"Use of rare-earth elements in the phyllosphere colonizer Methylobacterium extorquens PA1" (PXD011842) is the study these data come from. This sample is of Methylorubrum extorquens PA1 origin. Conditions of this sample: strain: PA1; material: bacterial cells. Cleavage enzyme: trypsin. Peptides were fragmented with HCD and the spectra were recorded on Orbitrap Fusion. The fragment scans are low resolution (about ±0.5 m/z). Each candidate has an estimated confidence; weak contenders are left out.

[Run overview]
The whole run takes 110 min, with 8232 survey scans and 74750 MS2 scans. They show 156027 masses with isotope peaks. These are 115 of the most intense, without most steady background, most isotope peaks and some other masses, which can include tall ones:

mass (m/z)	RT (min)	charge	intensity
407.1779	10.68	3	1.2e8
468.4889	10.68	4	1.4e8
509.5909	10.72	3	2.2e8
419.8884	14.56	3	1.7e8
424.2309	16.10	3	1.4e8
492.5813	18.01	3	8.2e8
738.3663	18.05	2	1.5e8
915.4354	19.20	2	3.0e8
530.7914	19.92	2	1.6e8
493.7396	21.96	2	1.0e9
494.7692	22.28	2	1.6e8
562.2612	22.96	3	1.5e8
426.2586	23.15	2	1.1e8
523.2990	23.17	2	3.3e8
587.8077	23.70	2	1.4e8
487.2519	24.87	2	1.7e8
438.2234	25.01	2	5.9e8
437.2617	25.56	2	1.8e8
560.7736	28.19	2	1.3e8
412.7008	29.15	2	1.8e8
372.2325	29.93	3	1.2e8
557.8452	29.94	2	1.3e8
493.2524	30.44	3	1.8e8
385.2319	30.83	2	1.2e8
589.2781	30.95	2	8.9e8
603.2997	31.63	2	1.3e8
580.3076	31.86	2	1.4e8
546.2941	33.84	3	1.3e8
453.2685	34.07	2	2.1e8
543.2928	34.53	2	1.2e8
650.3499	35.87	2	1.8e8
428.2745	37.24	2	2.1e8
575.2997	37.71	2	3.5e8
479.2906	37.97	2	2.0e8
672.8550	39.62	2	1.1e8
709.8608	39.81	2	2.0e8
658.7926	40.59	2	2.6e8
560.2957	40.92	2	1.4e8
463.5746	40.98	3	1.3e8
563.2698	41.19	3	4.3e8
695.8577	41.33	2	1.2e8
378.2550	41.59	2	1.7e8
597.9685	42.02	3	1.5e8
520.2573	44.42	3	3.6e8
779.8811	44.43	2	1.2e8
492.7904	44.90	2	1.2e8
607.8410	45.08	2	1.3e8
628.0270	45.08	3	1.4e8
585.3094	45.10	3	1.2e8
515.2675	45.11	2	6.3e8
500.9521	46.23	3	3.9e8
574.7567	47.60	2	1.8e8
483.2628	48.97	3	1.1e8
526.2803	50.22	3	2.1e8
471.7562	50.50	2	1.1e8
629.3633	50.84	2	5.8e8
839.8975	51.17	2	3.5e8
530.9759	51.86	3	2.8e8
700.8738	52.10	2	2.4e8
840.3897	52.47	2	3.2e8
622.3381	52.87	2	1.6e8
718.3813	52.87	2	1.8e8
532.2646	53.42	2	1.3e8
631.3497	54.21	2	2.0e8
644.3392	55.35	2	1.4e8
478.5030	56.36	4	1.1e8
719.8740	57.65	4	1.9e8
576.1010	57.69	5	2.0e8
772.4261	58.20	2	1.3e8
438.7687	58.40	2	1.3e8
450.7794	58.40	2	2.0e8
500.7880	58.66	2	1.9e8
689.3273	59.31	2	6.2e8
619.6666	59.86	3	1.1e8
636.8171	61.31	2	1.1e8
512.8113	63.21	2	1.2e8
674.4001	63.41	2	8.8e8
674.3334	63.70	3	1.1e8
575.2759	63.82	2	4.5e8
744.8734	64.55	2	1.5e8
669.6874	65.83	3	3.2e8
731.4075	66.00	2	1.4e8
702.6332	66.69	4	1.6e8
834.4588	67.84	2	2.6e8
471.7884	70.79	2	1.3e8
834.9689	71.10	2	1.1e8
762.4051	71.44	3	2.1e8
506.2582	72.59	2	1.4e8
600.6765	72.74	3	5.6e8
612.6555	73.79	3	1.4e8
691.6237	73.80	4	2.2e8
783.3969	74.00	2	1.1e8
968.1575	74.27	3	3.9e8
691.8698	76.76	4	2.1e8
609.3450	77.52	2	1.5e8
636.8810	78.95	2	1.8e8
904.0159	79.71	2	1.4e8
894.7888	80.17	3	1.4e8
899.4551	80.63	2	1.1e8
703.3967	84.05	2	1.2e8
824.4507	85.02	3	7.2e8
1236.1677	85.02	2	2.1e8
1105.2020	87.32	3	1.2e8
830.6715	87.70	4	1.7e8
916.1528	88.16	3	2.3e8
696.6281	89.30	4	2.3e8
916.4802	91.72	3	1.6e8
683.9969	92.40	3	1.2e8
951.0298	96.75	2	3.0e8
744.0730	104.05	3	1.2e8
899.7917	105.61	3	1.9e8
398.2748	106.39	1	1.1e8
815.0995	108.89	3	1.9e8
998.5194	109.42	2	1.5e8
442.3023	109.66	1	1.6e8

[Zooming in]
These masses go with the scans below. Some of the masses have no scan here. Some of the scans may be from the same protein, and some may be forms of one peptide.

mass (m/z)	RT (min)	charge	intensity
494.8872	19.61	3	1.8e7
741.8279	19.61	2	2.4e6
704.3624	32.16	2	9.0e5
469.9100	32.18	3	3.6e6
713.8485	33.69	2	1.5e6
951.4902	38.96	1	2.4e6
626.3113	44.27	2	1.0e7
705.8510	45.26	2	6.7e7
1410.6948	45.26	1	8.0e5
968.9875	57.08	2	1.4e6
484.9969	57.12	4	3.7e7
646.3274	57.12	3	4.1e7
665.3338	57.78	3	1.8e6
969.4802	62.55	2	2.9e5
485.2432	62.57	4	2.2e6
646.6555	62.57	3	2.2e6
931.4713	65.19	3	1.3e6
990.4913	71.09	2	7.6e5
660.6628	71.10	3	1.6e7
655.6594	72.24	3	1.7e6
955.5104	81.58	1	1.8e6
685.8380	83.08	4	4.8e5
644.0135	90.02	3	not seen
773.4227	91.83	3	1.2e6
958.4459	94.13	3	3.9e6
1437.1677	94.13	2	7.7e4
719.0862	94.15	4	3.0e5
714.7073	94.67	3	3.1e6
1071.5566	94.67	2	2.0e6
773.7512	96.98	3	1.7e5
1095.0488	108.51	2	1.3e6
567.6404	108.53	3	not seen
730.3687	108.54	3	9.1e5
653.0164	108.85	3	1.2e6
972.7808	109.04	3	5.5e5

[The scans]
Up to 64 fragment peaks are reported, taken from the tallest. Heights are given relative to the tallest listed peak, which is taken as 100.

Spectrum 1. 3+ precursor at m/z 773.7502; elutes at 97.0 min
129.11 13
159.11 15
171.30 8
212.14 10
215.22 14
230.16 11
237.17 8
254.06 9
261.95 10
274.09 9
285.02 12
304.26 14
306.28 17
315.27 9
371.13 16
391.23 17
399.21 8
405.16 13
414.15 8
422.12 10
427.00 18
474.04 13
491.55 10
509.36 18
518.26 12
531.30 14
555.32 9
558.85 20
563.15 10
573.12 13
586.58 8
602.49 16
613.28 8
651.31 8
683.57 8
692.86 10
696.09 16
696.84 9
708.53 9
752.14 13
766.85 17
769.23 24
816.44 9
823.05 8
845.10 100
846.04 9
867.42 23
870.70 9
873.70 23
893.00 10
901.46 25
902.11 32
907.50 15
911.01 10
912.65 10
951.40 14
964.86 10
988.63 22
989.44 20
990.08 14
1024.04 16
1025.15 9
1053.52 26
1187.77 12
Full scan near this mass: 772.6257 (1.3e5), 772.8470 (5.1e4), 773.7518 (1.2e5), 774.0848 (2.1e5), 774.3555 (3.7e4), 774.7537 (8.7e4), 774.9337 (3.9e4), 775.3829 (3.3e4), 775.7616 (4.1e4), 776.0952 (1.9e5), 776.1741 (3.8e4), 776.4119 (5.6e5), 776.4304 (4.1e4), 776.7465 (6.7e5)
Proposed sequence: LTGFVLGTN[+0.9840]DLAKDTWAQLVR
Match probability: 90%
Protein: CoA ester lyase (BK022_19255, A0A1S1P2F1, Methylorubrum extorquens)
Fragment ions:
mz,ion
845.10,y15++
1053.52,y19++
901.46,y16++
867.42,b16++
873.70,y7
988.63,y8
602.49,b12++
159.11,imm W
215.22,b2
951.40,y17++
1187.77,y10
518.26,b5
816.44,y14++
274.09,y2
708.53,y12++
586.58,y5
651.31,y11++
613.28,b6-H2O

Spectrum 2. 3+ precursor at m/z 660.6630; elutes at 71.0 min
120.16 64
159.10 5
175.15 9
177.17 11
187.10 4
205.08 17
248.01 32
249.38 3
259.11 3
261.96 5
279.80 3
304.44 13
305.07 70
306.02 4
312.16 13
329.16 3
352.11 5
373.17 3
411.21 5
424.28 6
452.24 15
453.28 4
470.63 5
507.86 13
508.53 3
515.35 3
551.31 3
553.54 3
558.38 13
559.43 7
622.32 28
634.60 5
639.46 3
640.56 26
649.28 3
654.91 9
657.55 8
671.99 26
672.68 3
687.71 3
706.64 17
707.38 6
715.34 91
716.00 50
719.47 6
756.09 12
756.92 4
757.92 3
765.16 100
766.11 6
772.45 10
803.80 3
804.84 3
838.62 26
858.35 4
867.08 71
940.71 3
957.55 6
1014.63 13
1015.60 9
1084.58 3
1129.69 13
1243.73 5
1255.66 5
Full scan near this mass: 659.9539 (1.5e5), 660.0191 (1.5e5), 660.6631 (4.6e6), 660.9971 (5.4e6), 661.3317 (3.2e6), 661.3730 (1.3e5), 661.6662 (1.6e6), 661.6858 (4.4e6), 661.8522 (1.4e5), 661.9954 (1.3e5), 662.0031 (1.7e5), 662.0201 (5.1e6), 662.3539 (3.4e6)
Proposed sequence: [+43.0058]-GFGFVSVNDGGKDVFVHR
Match probability: 85%
Protein: Putative transcriptional regulator, cold shock protein (TK0001_2794, A0A1P8QSU0, Methylorubrum extorquens)
Fragment ions:
mz,ion
765.16,y14++
715.34,y13++
867.08,y16++
305.07,b3
120.16,imm F
248.01,b2
622.32,y11++
671.99,y12++
838.62,y15++
706.64,y13-H2O++
452.24,b4
1014.63,y9
312.16,y2
558.38,y4
1129.69,y10
507.86,y9++
756.09,y14-H2O++
772.45,y6
175.15,y1
654.91,parent-H2O+++
1015.60,y9 isotope
657.55,y5
424.28,a4
719.47,b7-H2O
957.55,y8
1243.73,y11
411.21,y3
453.28,b4 isotope
940.71,y17++
551.31,b5
279.80,y4++
639.46,y5-H2O

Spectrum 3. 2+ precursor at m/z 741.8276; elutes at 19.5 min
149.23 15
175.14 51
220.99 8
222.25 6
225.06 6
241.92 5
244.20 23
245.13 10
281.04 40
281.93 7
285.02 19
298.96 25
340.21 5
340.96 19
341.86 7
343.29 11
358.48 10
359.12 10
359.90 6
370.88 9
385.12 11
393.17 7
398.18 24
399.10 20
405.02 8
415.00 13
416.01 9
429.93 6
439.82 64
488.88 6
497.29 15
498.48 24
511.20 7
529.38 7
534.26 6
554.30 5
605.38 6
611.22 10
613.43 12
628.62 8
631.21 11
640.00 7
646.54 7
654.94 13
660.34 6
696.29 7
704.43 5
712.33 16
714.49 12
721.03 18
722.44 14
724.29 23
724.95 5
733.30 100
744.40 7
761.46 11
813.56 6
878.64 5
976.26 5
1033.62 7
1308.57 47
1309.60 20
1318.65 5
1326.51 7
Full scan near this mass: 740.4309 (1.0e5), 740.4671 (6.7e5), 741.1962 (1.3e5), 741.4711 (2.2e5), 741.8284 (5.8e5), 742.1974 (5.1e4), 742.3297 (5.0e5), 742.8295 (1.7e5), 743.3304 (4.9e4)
Proposed sequence: FGGGGGGDRFGGGGGDR
Match probability: 90%
Protein: Putative transcriptional regulator, cold shock protein (TK0001_2794, A0A1P8QSU0, Methylorubrum extorquens)
Fragment ions:
mz,ion
733.30,parent-H2O++
439.82,y9++
175.14,y1
1308.57,b16
244.20,b3-H2O
1309.60,b16 isotope
497.29,y10++
722.44,y8
654.94,b16++
761.46,b9
611.22,y14++
744.40,b9-NH3
640.00,y15++
1033.62,y11-NH3
605.38,b8
878.64,y9
704.43,y8-H2O
1318.65,y16-NH3
554.30,y12++

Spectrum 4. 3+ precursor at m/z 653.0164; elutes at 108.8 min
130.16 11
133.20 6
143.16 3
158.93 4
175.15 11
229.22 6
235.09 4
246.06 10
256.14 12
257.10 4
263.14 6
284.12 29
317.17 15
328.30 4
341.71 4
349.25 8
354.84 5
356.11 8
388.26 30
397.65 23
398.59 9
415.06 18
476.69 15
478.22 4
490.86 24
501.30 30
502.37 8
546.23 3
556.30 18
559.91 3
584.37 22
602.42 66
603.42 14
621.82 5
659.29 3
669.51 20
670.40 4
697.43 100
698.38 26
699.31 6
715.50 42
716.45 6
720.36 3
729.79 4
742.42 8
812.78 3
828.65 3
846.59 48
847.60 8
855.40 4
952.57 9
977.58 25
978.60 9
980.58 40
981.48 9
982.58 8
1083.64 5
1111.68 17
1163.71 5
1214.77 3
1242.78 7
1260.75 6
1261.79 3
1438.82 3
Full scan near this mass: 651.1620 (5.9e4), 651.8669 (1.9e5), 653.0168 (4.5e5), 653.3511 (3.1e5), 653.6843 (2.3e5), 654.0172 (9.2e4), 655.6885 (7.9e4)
Proposed sequence: [+43.0058]-GRVPMLPWMMLTLAAAR
Match probability: 50%
Protein: CoA ester lyase (BK022_19255, A0A1S1P2F1, Methylorubrum extorquens), if the peptide is right
Fragment ions:
mz,ion
697.43,b6
602.42,y6
846.59,y8
715.50,y7
980.58,b8
501.30,y5
388.26,y4
698.38,b6 isotope
977.58,y9
490.86,b8++
397.65,b7++
584.37,b5
669.51,b11-H2O++ or a6
556.30,b9++
1111.68,b9
317.17,y3
603.42,y6 isotope
175.15,y1
246.06,y2
952.57,a8
978.60,y9 isotope
981.48,b8 isotope
349.25,b6++
502.37,y5 isotope
356.11,b3
1260.75,y11
716.45,y7 isotope
1163.71,y10
328.30,a3
1438.82,b12-H2O
1261.79,y11 isotope

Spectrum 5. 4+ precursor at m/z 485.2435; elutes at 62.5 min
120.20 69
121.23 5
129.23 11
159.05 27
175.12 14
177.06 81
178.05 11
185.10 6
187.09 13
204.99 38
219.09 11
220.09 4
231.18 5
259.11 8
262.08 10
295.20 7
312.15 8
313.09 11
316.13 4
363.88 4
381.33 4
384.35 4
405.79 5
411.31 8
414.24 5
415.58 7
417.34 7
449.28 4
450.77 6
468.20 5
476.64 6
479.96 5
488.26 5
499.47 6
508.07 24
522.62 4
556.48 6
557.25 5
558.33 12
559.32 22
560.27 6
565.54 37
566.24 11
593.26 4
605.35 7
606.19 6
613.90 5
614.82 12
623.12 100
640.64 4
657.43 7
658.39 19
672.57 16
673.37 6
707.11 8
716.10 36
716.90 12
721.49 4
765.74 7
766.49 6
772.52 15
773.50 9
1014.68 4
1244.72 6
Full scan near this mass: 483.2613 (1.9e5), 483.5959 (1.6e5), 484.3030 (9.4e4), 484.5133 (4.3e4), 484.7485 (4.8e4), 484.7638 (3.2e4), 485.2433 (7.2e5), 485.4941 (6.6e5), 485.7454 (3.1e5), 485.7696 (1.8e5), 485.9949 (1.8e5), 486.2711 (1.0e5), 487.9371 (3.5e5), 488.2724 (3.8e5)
Against scan 2, this peptide measures about 42.02 Da lighter. Recurring here: that scan's y1, y2, y3, y4, y5, y6 and y9++.
Proposed sequence: GFGFVSVN[+0.9840]DGGKDVFVHR
Match probability: 90%
Protein: Putative transcriptional regulator, cold shock protein (TK0001_2794, A0A1P8QSU0, Methylorubrum extorquens)
Fragment ions:
mz,ion
623.12,y11++
177.06,a2
120.20,imm F
204.99,b2
565.54,y10++
716.10,y13++
508.07,y9++
672.57,y12++
772.52,y6
175.12,y1
187.09,b2-H2O
558.33,y4
262.08,b3
773.50,y6 isotope
312.15,y2
411.31,y3
657.43,y5
295.20,y2-NH3
450.77,y7++
1244.72,y11
613.90,y11-H2O++

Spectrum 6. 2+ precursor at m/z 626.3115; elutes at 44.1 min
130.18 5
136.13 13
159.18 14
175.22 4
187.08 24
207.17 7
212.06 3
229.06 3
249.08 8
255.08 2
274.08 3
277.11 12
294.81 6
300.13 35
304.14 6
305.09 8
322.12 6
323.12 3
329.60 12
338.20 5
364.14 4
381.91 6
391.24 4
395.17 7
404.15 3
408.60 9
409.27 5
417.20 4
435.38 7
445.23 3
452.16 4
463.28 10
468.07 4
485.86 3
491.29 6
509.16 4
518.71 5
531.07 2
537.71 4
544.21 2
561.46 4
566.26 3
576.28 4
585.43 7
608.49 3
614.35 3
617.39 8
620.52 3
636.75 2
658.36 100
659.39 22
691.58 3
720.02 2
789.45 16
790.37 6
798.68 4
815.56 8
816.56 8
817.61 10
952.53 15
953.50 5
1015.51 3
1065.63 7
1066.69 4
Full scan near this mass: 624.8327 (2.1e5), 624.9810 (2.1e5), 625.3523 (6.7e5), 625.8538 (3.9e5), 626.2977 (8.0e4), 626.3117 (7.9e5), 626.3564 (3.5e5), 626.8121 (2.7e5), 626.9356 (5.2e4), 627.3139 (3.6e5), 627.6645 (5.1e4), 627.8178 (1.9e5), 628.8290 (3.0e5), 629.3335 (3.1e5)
Proposed sequence: SVLYMPGSNQR
Match probability: 99%
Protein: CoA ester lyase (BK022_19255, A0A1S1P2F1, Methylorubrum extorquens)
Fragment ions:
mz,ion
658.36,y6
300.13,b3
187.08,b2
659.39,y6 isotope
789.45,y7
952.53,y8
159.18,a2
136.13,imm Y
329.60,y6++
817.61,b8-H2O
463.28,b4
617.39,parent-H2O++
435.38,a4
1065.63,y9
790.37,y7 isotope
953.50,y8 isotope
417.20,y3
576.28,b5-H2O
1066.69,y9 isotope
175.22,y1
445.23,b4-H2O
544.21,y5-NH3

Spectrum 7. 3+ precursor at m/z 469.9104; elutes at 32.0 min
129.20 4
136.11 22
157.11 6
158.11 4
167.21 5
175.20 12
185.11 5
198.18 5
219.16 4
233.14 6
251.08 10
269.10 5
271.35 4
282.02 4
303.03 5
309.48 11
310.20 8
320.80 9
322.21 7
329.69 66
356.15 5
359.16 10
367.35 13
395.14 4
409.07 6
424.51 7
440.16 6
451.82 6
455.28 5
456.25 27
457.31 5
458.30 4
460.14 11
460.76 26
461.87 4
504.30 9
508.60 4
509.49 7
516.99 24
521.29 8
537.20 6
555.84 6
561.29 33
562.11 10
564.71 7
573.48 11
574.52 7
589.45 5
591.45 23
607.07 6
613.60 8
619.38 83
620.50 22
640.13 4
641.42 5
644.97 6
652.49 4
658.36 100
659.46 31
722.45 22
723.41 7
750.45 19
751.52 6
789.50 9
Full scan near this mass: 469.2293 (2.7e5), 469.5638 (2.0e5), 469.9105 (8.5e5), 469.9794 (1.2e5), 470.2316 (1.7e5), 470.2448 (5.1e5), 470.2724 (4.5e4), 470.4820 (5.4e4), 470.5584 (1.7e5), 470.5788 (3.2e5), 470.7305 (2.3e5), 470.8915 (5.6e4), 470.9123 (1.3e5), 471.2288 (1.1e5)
Against scan 6, the neutral mass is about 156.10 Da heavier. The peaks in common include that scan's y1, y6, y6++ and y7. Shifted by that mass: scan 6's b3 to 456.25 (b4 here), b4 to 619.38 (b5 here).
Proposed sequence: RSVLYMPGSNQR
Match probability: 99%
Protein: CoA ester lyase (BK022_19255, A0A1S1P2F1, Methylorubrum extorquens)
Fragment ions:
mz,ion
658.36,y6
619.38,b5
329.69,y6++
561.29,y5
659.46,y6 isotope
456.25,b4
620.50,b5 isotope
136.11,imm Y
750.45,b6
175.20,y1
562.11,y5 isotope
789.50,y7
504.30,y4
320.80,y6-H2O++
157.11,y1-H2O
751.52,b6 isotope
457.31,b4 isotope
129.20,a1

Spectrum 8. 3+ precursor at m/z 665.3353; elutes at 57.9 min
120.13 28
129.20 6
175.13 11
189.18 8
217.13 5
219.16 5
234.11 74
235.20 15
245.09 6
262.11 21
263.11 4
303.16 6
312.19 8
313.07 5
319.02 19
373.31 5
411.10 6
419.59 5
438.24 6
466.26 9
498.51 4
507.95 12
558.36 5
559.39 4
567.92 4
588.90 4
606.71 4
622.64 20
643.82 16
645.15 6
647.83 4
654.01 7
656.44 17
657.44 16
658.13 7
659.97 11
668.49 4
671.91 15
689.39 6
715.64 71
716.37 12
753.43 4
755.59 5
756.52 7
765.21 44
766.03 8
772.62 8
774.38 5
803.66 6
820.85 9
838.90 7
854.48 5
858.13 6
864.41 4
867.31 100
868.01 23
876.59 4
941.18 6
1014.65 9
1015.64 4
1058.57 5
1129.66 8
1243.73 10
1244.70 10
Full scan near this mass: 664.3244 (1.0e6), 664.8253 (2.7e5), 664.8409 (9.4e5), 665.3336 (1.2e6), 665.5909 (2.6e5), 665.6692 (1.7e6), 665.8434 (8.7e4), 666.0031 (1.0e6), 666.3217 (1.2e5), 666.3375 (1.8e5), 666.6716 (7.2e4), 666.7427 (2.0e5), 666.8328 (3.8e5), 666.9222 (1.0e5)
Against scan 2, this peptide measures about 14.02 Da heavier. Recurring here: that scan's y9++, y10, y11, y11++, y12++, y13++, y14++ and y16++. Moved by the same mass: that scan's b2 to 262.11, b3 to 319.02, b4 to 466.26.
Proposed sequence: [+57.0215]-GFGFVSVNDGGKDVFVHR
Match probability: 65%
Protein: Putative transcriptional regulator, cold shock protein (TK0001_2794, A0A1P8QSU0, Methylorubrum extorquens), if the peptide is right
Fragment ions:
mz,ion
867.31,y16++
234.11,a2
715.64,y13++
765.21,y14++
120.13,imm F
262.11,b2
622.64,y11++
319.02,b3
657.44,y5
671.91,y12++
507.95,y9++
175.13,y1
1243.73,y11
1014.65,y9
466.26,b4
312.19,y2
1129.66,y10
438.24,a4
558.36,y4
1015.64,y9 isotope

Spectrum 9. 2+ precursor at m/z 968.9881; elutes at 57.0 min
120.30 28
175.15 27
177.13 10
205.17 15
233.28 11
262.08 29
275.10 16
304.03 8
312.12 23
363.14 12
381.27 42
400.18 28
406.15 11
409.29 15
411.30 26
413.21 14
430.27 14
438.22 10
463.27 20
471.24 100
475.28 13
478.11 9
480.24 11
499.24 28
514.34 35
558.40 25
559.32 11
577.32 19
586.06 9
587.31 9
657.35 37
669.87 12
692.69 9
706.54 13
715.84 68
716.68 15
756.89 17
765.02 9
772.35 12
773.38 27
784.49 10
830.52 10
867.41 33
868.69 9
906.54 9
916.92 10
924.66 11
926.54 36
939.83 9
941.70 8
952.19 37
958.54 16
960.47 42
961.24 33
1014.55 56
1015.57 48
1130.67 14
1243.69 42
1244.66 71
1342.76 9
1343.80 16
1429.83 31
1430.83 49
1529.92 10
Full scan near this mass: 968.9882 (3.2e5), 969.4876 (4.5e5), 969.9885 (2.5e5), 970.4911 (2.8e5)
Relative to scan 5, the neutral mass is about 0.98 Da lighter. Shared peaks include scan 5's b3, y1, y2, y3, y4, y5, y6 and y13++.
Proposed sequence: GFGFVSVNDGGKDVFVHR
Match probability: 99%
Protein: Putative transcriptional regulator, cold shock protein (TK0001_2794, A0A1P8QSU0, Methylorubrum extorquens)
Fragment ions:
mz,ion
715.84,y13++
1014.55,y9
960.47,parent-H2O++
381.27,a4
1243.69,y11
657.35,y5
867.41,y16++
1429.83,y13
262.08,b3
120.30,imm F
175.15,y1
411.30,y3
558.40,y4
312.12,y2
577.32,b6-H2O
205.17,b2
409.29,b4
706.54,y13-H2O++
772.35,y6
480.24,a5
559.32,y4 isotope
177.13,a2
765.02,y14++
1342.76,y12
906.54,b9-NH3

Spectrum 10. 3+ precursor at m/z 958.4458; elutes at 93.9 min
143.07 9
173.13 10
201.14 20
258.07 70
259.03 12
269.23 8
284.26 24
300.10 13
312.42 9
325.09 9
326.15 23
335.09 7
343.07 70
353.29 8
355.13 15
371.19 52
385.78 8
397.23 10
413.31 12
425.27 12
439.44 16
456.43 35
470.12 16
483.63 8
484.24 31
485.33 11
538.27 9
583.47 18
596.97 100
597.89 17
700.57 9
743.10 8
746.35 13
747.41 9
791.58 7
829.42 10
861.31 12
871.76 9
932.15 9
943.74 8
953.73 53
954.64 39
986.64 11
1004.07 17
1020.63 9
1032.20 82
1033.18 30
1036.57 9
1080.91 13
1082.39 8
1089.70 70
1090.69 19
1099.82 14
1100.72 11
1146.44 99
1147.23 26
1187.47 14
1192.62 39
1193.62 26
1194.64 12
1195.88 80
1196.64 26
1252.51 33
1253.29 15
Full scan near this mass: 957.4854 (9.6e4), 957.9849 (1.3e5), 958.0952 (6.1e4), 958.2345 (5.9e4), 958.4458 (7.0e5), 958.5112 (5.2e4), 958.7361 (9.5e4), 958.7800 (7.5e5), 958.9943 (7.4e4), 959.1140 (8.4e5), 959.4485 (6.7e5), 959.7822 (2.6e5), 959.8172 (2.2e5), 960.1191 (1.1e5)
Proposed sequence: AEGLIVLDGVWNDIADPEGC[+57.0215]REEC[+57.0215]R
Match probability: 99%
Protein: CoA ester lyase (BK022_19255, A0A1S1P2F1, Methylorubrum extorquens)
Fragment ions:
mz,ion
596.97,y9++
1146.44,y19++
1032.20,y17++
1195.88,y20++
1089.70,y18++
258.07,b3
953.73,y15++
371.19,b4
1192.62,y9
1252.51,y21++
484.24,b5
1193.62,y9 isotope
201.14,b2
583.47,b6
746.35,y12++
861.31,y14++
485.33,b5 isotope
173.13,a2
353.29,b4-H2O
335.09,y2
791.58,y20-H2O+++

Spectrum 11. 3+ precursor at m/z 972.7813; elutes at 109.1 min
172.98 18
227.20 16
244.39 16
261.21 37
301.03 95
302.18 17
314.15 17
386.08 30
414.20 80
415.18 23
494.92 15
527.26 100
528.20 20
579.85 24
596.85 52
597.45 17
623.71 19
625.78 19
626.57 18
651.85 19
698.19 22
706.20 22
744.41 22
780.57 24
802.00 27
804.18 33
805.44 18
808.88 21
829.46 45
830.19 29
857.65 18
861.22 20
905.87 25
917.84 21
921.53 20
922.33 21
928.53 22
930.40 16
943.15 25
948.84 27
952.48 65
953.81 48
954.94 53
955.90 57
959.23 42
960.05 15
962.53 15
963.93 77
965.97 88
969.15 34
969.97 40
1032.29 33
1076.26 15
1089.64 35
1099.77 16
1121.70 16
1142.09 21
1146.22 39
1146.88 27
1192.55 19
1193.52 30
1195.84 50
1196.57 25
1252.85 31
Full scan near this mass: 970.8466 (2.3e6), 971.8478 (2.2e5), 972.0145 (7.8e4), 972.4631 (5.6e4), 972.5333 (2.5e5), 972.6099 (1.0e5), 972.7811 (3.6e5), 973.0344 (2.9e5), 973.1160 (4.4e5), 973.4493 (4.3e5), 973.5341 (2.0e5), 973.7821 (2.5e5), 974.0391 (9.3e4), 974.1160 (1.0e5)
Relative to scan 10, this peptide measures about 43.01 Da heavier. The peaks in common include scan 10's y9, y9++, y14++, y15++, y17++, y18++, y19++ and y20++. Shifted by that mass: that scan's b3 to 301.03, b4 to 414.20, b5 to 527.26.
Proposed sequence: [+43.0058]-AEGLIVLDGVWNDIADPEGC[+57.0215]REEC[+57.0215]R
Match probability: 85%
Protein: CoA ester lyase (BK022_19255, A0A1S1P2F1, Methylorubrum extorquens)
Fragment ions:
mz,ion
527.26,b5
301.03,b3
414.20,b4
596.85,y9++
1195.84,y20++
953.81,y15++
1146.22,y19++
1089.64,y18++
804.18,y13++
1032.29,y17++
1196.57,b11
415.18,b4 isotope
528.20,b5 isotope
861.22,y14++
1192.55,y9
805.44,b15++

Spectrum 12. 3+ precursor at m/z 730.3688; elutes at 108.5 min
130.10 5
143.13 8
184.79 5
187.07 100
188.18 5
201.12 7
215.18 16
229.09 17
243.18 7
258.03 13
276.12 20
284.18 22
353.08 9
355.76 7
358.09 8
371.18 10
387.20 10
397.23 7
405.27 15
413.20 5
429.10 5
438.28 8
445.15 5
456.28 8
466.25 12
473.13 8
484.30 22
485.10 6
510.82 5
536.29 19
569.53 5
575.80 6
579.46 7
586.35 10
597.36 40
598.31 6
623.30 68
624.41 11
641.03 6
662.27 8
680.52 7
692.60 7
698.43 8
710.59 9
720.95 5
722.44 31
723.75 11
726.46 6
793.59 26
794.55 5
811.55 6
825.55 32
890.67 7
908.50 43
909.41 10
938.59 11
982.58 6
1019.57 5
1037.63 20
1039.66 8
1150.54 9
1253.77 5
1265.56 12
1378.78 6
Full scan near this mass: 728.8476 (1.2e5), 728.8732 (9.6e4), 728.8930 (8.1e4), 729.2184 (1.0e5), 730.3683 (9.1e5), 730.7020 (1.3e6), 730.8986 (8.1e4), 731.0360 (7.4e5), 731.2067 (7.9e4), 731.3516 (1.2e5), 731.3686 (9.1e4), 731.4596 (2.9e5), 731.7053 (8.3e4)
Proposed sequence: TLPADSLILDLEDAVSMEEK
Match probability: 99%
Protein: CoA ester lyase (BK022_19255, A0A1S1P2F1, Methylorubrum extorquens)
Fragment ions:
mz,ion
187.07,a2
623.30,y5
908.50,y8
722.44,y6
793.59,b8-H2O or y7
284.18,a3
276.12,y2
1037.63,y9
536.29,y4
215.18,b2
405.27,y3
1265.56,y11
624.41,y5 isotope
387.20,y3-H2O
909.41,y8 isotope
1150.54,y10
698.43,b7
1039.66,b10
397.23,y7++
811.55,b8
575.80,y10++
130.10,y1-NH3
1019.57,y9-H2O

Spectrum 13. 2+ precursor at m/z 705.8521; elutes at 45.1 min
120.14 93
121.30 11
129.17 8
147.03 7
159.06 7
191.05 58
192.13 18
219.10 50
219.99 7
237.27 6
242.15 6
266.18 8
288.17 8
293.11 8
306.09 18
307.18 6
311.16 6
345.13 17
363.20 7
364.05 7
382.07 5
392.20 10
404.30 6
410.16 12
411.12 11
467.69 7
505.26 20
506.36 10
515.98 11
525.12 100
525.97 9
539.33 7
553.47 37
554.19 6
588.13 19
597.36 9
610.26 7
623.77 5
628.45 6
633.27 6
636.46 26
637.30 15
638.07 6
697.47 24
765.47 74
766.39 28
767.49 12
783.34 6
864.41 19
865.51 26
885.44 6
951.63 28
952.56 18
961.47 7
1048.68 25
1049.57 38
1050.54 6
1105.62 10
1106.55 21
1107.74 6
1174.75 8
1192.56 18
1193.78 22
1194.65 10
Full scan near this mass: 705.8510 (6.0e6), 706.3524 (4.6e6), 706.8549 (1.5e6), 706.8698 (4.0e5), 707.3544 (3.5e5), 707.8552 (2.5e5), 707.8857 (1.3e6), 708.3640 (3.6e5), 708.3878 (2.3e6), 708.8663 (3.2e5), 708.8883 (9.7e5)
Proposed sequence: FASGPSVEMTGTVK
Match probability: 99%
Protein: Putative transcriptional regulator, cold shock protein (TK0001_2794, A0A1P8QSU0, Methylorubrum extorquens)
Fragment ions:
mz,ion
525.12,y10++
765.47,y7
191.05,a2
219.10,b2
553.47,y11++
766.39,y7 isotope
636.46,y6
505.26,y5
864.41,y8
1192.56,y12
306.09,b3
345.13,b4-H2O
515.98,y10-H2O++
1105.62,y11
288.17,b3-H2O
129.17,y1-H2O
147.03,y1
363.20,b4
404.30,y4

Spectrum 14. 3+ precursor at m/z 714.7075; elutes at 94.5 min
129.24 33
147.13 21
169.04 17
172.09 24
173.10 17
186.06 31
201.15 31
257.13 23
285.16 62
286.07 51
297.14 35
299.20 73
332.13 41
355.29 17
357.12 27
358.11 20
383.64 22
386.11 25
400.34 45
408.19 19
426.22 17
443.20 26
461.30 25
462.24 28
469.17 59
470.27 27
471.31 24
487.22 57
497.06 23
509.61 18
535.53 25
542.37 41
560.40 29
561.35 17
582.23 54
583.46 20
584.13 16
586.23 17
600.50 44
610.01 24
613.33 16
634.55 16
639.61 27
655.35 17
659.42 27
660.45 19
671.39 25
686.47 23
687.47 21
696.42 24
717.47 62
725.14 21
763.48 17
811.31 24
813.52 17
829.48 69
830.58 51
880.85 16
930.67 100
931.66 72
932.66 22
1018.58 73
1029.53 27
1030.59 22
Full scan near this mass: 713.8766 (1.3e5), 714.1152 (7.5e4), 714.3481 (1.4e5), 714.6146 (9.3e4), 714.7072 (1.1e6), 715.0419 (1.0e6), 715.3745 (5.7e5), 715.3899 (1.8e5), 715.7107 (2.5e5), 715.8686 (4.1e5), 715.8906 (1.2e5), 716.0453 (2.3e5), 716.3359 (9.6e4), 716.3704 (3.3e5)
Proposed sequence: [+43.0058]-AGLDSLAEGQQVTLGVVEGQK
Match probability: 90%
Protein: Putative transcriptional regulator, cold shock protein (TK0001_2794, A0A1P8QSU0, Methylorubrum extorquens)
Fragment ions:
mz,ion
930.67,y9
931.66,y9 isotope
829.48,y8
285.16,b3
469.17,b5-H2O
487.22,b5
582.23,b6-H2O
400.34,b4
600.50,b6
332.13,y3
560.40,y5
1029.53,y10
659.42,y6
443.20,y4-H2O
461.30,y4
671.39,b7
172.09,b2
257.13,a3 or y2-H2O
1030.59,y10 isotope
147.13,y1

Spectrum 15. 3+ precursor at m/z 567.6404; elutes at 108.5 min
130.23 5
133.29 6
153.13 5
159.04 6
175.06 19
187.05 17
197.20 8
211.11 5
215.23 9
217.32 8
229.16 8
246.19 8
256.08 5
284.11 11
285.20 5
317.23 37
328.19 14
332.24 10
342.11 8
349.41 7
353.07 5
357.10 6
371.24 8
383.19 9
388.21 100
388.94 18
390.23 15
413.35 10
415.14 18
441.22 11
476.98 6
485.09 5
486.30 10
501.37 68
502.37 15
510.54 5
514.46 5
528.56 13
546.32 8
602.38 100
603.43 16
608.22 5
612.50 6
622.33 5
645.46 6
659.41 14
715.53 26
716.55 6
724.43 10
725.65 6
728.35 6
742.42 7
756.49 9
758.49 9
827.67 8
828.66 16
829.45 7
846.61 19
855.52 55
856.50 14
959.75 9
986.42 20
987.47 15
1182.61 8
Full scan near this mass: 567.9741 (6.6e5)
Proposed sequence: VPMLPWMMLTLAAAR
Match probability: 99%
Protein: CoA ester lyase (BK022_19255, A0A1S1P2F1, Methylorubrum extorquens)
Fragment ions:
mz,ion
388.21,y4
602.38,y6
501.37,y5
855.52,b7
317.23,y3
715.53,y7
986.42,b8
175.06,y1
846.61,y8
603.43,y6 isotope
987.47,b8 isotope
502.37,y5 isotope
856.50,b7 isotope
328.19,b3
441.22,b4
724.43,b6
246.19,y2
1182.61,b10-H2O
371.24,y4-NH3
229.16,y2-NH3
197.20,b2
349.41,y7-H2O++
716.55,y7 isotope
728.35,b13++

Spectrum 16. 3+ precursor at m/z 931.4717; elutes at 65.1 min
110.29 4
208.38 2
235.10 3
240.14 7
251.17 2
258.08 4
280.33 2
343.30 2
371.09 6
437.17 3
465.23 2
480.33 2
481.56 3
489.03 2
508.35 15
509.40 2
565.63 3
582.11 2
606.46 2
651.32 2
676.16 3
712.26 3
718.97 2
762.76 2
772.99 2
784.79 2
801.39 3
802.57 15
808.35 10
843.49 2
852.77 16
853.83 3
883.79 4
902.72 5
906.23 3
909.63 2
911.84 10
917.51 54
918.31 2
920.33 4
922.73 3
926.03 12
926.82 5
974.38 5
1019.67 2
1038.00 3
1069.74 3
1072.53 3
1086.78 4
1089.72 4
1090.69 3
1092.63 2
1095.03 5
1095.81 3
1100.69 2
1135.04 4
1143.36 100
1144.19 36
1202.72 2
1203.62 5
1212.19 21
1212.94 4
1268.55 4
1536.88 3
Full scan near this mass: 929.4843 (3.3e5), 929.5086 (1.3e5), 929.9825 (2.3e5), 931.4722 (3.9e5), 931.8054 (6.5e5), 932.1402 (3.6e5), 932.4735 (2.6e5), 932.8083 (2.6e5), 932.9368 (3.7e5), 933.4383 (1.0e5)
Proposed sequence: [+43.0058]-TLIHPNQLEPANTSFAPTEEEVRR
Match probability: 35%
Protein: CoA ester lyase (BK022_19255, A0A1S1P2F1, Methylorubrum extorquens), if the peptide is right
Fragment ions:
mz,ion
1143.36,y20++
852.77,y15++
508.35,b4
808.35,y21+++
240.14,b2-H2O
371.09,b3
1089.72,b9
258.08,b2
1072.53,b9-NH3
1090.69,b9 isotope
480.33,a4
509.40,b4 isotope
1202.72,y21-H2O++

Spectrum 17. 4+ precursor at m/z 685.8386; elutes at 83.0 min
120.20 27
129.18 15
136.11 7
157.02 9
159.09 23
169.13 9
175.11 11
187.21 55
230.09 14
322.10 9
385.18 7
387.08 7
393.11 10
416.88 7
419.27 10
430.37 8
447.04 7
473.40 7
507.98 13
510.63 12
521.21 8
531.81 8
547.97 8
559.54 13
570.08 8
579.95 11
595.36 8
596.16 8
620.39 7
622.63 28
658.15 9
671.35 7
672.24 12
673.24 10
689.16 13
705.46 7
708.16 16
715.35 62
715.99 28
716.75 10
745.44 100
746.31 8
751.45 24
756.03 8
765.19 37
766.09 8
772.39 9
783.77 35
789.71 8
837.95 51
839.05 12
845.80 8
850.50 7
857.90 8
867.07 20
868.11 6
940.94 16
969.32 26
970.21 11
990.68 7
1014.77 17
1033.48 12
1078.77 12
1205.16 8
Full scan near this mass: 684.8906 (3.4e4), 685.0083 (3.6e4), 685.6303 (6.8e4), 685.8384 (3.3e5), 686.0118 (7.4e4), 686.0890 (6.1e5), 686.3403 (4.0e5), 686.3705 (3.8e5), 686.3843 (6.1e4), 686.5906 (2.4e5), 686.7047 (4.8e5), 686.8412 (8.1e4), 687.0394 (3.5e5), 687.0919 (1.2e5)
Compared with scan 2, this peptide measures about 760.36 Da heavier. Shared peaks include that scan's y6, y9, y11++, y12++, y13++, y14++, y16++ and y17++.
Proposed sequence: [+43.0058]-WYDPAKGFGFVSVNDGGKDVFVHR
Match probability: 80%
Protein: Putative transcriptional regulator, cold shock protein (TK0001_2794, A0A1P8QSU0, Methylorubrum extorquens), if the peptide is right
Fragment ions:
mz,ion
745.44,y21+++
715.35,y13++
837.95,y23+++
765.19,y14++
783.77,y22+++
622.63,y11++
120.20,imm F
969.32,y18++
159.09,imm W
867.07,y16++
1014.77,y9
940.94,y17++
230.09,b1
689.16,y19+++
507.98,y9++ or b3
559.54,y15+++
1033.48,y19++ or b19-H2O++
672.24,y12++
510.63,y14+++
175.11,y1
393.11,b2
157.02,y1-H2O or y2++
772.39,y6
857.90,y16-H2O++
756.03,y14-H2O++
136.11,imm Y

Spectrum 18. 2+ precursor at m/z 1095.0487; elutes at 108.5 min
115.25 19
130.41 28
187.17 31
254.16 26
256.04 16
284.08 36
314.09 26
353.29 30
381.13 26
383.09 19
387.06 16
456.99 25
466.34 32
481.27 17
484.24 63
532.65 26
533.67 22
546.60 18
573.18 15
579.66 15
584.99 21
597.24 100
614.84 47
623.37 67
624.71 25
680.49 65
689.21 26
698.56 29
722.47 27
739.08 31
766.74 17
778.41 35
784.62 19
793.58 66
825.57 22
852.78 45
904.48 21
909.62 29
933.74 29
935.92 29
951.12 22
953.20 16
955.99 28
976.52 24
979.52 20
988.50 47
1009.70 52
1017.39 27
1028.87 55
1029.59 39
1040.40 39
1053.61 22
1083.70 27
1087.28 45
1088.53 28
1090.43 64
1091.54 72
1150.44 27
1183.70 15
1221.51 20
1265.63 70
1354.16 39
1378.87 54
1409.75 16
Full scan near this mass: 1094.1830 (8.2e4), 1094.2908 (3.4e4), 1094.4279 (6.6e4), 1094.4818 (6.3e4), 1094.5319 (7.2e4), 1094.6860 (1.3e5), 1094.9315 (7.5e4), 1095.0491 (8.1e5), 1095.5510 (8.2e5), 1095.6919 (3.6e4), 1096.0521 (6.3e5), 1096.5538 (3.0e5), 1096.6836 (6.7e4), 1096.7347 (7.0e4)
The same neutral mass as scan 12, in a different charge state and at about the same time. Recurring here: scan 12's b7, y5, y6, y10 and y11.
Proposed sequence: TLPADSLILDLEDAVSMEEK
Match probability: 90%
Protein: CoA ester lyase (BK022_19255, A0A1S1P2F1, Methylorubrum extorquens)
Fragment ions:
mz,ion
1265.63,y11
623.37,y5
793.58,y7
680.49,b7-H2O
1378.87,y12
284.08,a3
187.17,a2
698.56,b7
1150.44,y10
722.47,y6

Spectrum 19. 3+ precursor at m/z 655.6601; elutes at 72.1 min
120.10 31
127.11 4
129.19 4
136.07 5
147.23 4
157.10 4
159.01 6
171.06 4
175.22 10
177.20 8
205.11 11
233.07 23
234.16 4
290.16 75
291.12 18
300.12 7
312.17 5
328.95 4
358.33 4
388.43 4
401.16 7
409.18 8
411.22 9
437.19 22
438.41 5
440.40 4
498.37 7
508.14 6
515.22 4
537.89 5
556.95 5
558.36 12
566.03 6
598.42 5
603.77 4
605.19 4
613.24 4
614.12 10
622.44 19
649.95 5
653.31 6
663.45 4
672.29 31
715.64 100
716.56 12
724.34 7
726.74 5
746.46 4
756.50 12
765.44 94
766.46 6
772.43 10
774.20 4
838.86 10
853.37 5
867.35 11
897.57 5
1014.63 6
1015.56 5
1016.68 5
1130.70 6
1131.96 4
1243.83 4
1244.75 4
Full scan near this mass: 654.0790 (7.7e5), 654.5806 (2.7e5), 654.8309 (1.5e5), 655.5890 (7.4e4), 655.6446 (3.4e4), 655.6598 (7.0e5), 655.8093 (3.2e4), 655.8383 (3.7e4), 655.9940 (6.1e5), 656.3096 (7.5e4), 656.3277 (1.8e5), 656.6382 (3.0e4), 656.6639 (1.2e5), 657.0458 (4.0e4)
Compared with scan 9, this peptide measures about 28.00 Da heavier. Shared peaks include that scan's y1, y2, y3, y4, y6, y9, y13++ and y16++. Shifted by that mass: scan 9's b2 to 233.07, b3 to 290.16, b4 to 437.19.
Proposed sequence: [+27.9949]-GFGFVSVNDGGKDVFVHR
Match probability: 85%
Protein: Putative transcriptional regulator, cold shock protein (TK0001_2794, A0A1P8QSU0, Methylorubrum extorquens)
Fragment ions:
mz,ion
715.64,y13++
290.16,b3
120.10,imm F
672.29,y12++
233.07,b2
437.19,b4
622.44,y11++
558.36,y4
867.35,y16++
205.11,a2
175.22,y1
838.86,y15++
772.43,y6
411.22,y3
409.18,a4
1014.63,y9
312.17,y2
1015.56,y9 isotope

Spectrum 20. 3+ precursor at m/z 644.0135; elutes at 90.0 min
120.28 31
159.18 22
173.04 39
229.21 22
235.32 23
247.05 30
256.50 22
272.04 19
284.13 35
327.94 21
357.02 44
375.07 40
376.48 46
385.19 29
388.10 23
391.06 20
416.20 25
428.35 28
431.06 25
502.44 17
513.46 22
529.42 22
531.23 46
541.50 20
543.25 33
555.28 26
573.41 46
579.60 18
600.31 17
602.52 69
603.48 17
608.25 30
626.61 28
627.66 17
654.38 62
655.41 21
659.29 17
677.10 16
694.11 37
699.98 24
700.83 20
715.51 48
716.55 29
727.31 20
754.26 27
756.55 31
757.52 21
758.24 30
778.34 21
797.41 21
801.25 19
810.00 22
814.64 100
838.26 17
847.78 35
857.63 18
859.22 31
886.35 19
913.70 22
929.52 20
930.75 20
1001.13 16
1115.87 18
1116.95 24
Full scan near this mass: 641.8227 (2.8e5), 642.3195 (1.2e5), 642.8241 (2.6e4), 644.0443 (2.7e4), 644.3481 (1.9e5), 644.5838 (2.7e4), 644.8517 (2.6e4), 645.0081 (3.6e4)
Relative to scan 15, this peptide measures about 229.12 Da heavier. Recurring here: scan 15's y4, y6 and y7.
Proposed sequence: GRVPMLPWM[+15.9949]MLTLAAAR
Match probability: 55%
Lower-ranked matches: GRVPMLPWMM[+15.9949]LTLAAAR - 40%
Protein: CoA ester lyase (BK022_19255, A0A1S1P2F1, Methylorubrum extorquens)
Fragment ions (top candidate):
mz,ion
602.52,y6
654.38,b6
715.51,y7
376.48,b7++
543.25,b9++
859.22,y15++
608.25,b10++
388.10,y4
159.18,imm W
229.21,y2-NH3
327.94,b6++
655.41,b6 isotope
541.50,b5
603.48,y6 isotope

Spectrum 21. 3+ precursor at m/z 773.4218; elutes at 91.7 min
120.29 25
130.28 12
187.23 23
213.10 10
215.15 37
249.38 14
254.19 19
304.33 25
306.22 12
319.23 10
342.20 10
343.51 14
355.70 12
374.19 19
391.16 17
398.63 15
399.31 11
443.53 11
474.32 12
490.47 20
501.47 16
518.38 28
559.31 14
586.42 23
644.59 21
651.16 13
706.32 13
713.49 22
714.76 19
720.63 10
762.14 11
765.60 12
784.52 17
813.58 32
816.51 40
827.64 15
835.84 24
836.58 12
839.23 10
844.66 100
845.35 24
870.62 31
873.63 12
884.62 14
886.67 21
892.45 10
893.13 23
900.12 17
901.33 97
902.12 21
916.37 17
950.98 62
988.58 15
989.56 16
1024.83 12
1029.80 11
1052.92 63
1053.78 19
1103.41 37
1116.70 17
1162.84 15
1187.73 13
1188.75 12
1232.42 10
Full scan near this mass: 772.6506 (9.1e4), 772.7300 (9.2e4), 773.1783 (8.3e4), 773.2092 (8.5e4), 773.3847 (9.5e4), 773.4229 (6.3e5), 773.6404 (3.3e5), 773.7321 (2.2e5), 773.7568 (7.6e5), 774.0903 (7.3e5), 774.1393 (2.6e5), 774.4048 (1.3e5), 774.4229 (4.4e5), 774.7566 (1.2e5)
Against scan 1, the neutral mass is about 0.99 Da lighter. Shared peaks include that scan's y5, y7, y8, y10, y11++, y15++, y16++ and y17++.
Proposed sequence: LTGFVLGTNDLAKDTWAQLVR
Match probability: 99%
Protein: CoA ester lyase (BK022_19255, A0A1S1P2F1, Methylorubrum extorquens)
Fragment ions:
mz,ion
844.66,y15++
901.33,y16++
1052.92,y19++
950.98,y17++
215.15,b2
1103.41,y20++
518.38,b5
120.29,imm F
586.42,y5
187.23,a2
254.19,b3-H2O
1116.70,y9
988.58,y8
1187.73,y10
651.16,y11++
1188.75,y10 isotope
873.63,y7

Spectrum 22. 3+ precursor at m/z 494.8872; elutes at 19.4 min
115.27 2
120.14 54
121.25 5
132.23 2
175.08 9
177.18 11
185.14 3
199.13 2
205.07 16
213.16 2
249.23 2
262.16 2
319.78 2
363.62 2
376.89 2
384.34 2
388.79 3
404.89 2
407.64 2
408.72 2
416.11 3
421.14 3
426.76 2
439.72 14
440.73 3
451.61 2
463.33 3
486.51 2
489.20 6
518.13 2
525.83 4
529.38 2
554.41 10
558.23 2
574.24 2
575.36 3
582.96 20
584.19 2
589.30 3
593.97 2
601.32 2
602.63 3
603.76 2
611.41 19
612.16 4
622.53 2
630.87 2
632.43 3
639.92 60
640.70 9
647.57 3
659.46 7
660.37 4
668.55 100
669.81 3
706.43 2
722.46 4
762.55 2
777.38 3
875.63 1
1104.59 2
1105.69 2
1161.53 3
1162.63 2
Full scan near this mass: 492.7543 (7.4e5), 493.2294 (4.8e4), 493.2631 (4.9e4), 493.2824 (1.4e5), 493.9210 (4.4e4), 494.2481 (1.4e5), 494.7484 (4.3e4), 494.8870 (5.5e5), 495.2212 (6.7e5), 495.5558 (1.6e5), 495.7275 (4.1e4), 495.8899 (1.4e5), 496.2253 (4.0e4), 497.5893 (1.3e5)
Same neutral mass as scan 3, at another charge and at about the same time. The peaks in common include that scan's y1, y8, y9++, y12++, y14++ and y15++.
Proposed sequence: FGGGGGGDRFGGGGGDR
Match probability: 98%
Protein: Putative transcriptional regulator, cold shock protein (TK0001_2794, A0A1P8QSU0, Methylorubrum extorquens)
Fragment ions:
mz,ion
668.55,y16++
639.92,y15++
120.14,imm F
582.96,y13++
611.41,y14++
205.07,b2
439.72,y9++
177.18,a2
554.41,y12++
175.08,y1
659.46,y16-H2O++
722.46,y8
525.83,y11++
575.36,y7
262.16,b3
558.23,y7-NH3

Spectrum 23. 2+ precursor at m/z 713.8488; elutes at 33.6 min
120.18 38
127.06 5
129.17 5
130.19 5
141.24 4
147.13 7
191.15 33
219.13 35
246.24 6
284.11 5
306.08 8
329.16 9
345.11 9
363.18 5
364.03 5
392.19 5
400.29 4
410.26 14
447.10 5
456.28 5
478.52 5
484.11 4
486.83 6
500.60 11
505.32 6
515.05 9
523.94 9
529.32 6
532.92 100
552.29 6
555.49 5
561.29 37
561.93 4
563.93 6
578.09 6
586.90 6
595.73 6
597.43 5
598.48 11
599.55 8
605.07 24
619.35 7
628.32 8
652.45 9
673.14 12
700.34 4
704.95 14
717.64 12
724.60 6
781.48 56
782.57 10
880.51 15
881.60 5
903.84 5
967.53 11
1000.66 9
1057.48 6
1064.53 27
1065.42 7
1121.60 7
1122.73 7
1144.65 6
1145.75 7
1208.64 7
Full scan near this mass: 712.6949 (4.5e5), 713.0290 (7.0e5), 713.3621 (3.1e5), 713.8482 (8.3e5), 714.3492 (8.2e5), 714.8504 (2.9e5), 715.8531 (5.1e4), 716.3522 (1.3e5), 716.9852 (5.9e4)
Against scan 13, this peptide measures about 15.99 Da heavier. Recurring here: scan 13's b2, b3, b4, y1 and y5. Shifted by that mass, divided by the ion's charge: that scan's y6 to 652.45, y7 to 781.48, y8 to 880.51, y10++ to 532.92, y11 to 1121.60.
Proposed sequence: FASGPSVEM[+15.9949]TGTVK
Match probability: 99%
Protein: Putative transcriptional regulator, cold shock protein (TK0001_2794, A0A1P8QSU0, Methylorubrum extorquens)
Fragment ions:
mz,ion
532.92,y10++
781.48,y7
561.29,y11++
219.13,b2
191.15,a2
1064.53,y10
605.07,y12++
880.51,y8
704.95,parent-H2O++
967.53,y9
782.57,y7 isotope
652.45,y6
329.16,y3-H2O
345.11,b4-H2O
523.94,y10-H2O++
306.08,b3
628.32,b7-H2O
147.13,y1
1121.60,y11
1208.64,y12
1065.42,y10 isotope
529.32,b6-H2O
505.32,y5
246.24,y2
129.17,y1-H2O
363.18,b4
881.60,y8 isotope

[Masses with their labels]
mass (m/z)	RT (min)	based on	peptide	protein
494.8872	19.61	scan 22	FGGGGGGDRFGGGGGDR	Putative transcriptional regulator, cold shock protein (A0A1P8QSU0)
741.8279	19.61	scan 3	FGGGGGGDRFGGGGGDR	Putative transcriptional regulator, cold shock protein (A0A1P8QSU0)
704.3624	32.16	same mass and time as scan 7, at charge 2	RSVLYMPGSNQR	CoA ester lyase (A0A1S1P2F1)
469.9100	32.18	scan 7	RSVLYMPGSNQR	CoA ester lyase (A0A1S1P2F1)
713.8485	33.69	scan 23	FASGPSVEM[+15.9949]TGTVK	Putative transcriptional regulator, cold shock protein (A0A1P8QSU0)
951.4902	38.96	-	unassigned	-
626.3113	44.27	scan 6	SVLYMPGSNQR	CoA ester lyase (A0A1S1P2F1)
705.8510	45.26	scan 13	FASGPSVEMTGTVK	Putative transcriptional regulator, cold shock protein (A0A1P8QSU0)
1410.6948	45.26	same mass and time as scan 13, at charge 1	FASGPSVEMTGTVK	Putative transcriptional regulator, cold shock protein (A0A1P8QSU0)
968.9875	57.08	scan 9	GFGFVSVNDGGKDVFVHR	Putative transcriptional regulator, cold shock protein (A0A1P8QSU0)
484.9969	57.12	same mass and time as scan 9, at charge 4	GFGFVSVNDGGKDVFVHR	Putative transcriptional regulator, cold shock protein (A0A1P8QSU0)
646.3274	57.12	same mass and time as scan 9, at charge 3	GFGFVSVNDGGKDVFVHR	Putative transcriptional regulator, cold shock protein (A0A1P8QSU0)
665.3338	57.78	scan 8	[+57.0215]-GFGFVSVNDGGKDVFVHR (uncertain)	Putative transcriptional regulator, cold shock protein (A0A1P8QSU0), if the peptide is right
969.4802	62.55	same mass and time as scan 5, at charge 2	GFGFVSVN[+0.9840]DGGKDVFVHR	Putative transcriptional regulator, cold shock protein (A0A1P8QSU0)
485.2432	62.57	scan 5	GFGFVSVN[+0.9840]DGGKDVFVHR	Putative transcriptional regulator, cold shock protein (A0A1P8QSU0)
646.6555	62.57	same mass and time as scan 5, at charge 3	GFGFVSVN[+0.9840]DGGKDVFVHR	Putative transcriptional regulator, cold shock protein (A0A1P8QSU0)
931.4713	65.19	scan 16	[+43.0058]-TLIHPNQLEPANTSFAPTEEEVRR (only a guess)	CoA ester lyase (A0A1S1P2F1), if the peptide is right
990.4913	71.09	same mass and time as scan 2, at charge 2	[+43.0058]-GFGFVSVNDGGKDVFVHR	Putative transcriptional regulator, cold shock protein (A0A1P8QSU0)
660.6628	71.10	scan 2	[+43.0058]-GFGFVSVNDGGKDVFVHR	Putative transcriptional regulator, cold shock protein (A0A1P8QSU0)
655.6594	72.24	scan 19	[+27.9949]-GFGFVSVNDGGKDVFVHR	Putative transcriptional regulator, cold shock protein (A0A1P8QSU0)
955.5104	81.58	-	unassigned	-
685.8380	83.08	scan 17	[+43.0058]-WYDPAKGFGFVSVNDGGKDVFVHR (uncertain)	Putative transcriptional regulator, cold shock protein (A0A1P8QSU0), if the peptide is right
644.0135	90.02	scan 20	GRVPMLPWM[+15.9949]MLTLAAAR (site uncertain)	CoA ester lyase (A0A1S1P2F1)
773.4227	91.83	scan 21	LTGFVLGTNDLAKDTWAQLVR	CoA ester lyase (A0A1S1P2F1)
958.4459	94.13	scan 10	AEGLIVLDGVWNDIADPEGC[+57.0215]REEC[+57.0215]R	CoA ester lyase (A0A1S1P2F1)
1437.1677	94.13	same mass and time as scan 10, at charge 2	AEGLIVLDGVWNDIADPEGC[+57.0215]REEC[+57.0215]R	CoA ester lyase (A0A1S1P2F1)
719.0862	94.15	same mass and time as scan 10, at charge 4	AEGLIVLDGVWNDIADPEGC[+57.0215]REEC[+57.0215]R	CoA ester lyase (A0A1S1P2F1)
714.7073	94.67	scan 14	[+43.0058]-AGLDSLAEGQQVTLGVVEGQK	Putative transcriptional regulator, cold shock protein (A0A1P8QSU0)
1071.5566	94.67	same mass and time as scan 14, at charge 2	[+43.0058]-AGLDSLAEGQQVTLGVVEGQK	Putative transcriptional regulator, cold shock protein (A0A1P8QSU0)
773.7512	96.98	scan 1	LTGFVLGTN[+0.9840]DLAKDTWAQLVR	CoA ester lyase (A0A1S1P2F1)
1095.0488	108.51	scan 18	TLPADSLILDLEDAVSMEEK	CoA ester lyase (A0A1S1P2F1)
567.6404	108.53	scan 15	VPMLPWMMLTLAAAR	CoA ester lyase (A0A1S1P2F1)
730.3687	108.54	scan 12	TLPADSLILDLEDAVSMEEK	CoA ester lyase (A0A1S1P2F1)
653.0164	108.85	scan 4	[+43.0058]-GRVPMLPWMMLTLAAAR (uncertain)	CoA ester lyase (A0A1S1P2F1), if the peptide is right
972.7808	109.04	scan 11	[+43.0058]-AEGLIVLDGVWNDIADPEGC[+57.0215]REEC[+57.0215]R	CoA ester lyase (A0A1S1P2F1)

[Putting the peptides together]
- Scans 1, 6, 7, 10, 11, 12, 15, 18, 20 and 21: 7 peptides of CoA ester lyase (BK022_19255, A0A1S1P2F1, Methylorubrum extorquens). These scans cover residues 8-19, 26-45 and 149-211 of its 296 residues. Scans 4 and 16 may belong here too.
- Scans 2, 3, 5, 9, 13, 14, 19, 22 and 23: 4 peptides of Putative transcriptional regulator, cold shock protein (TK0001_2794, A0A1P8QSU0, Methylorubrum extorquens). These scans cover residues 167-183, 205-218, 225-242 and 248-268 of its 279 residues. Scans 8 and 17 may belong here too.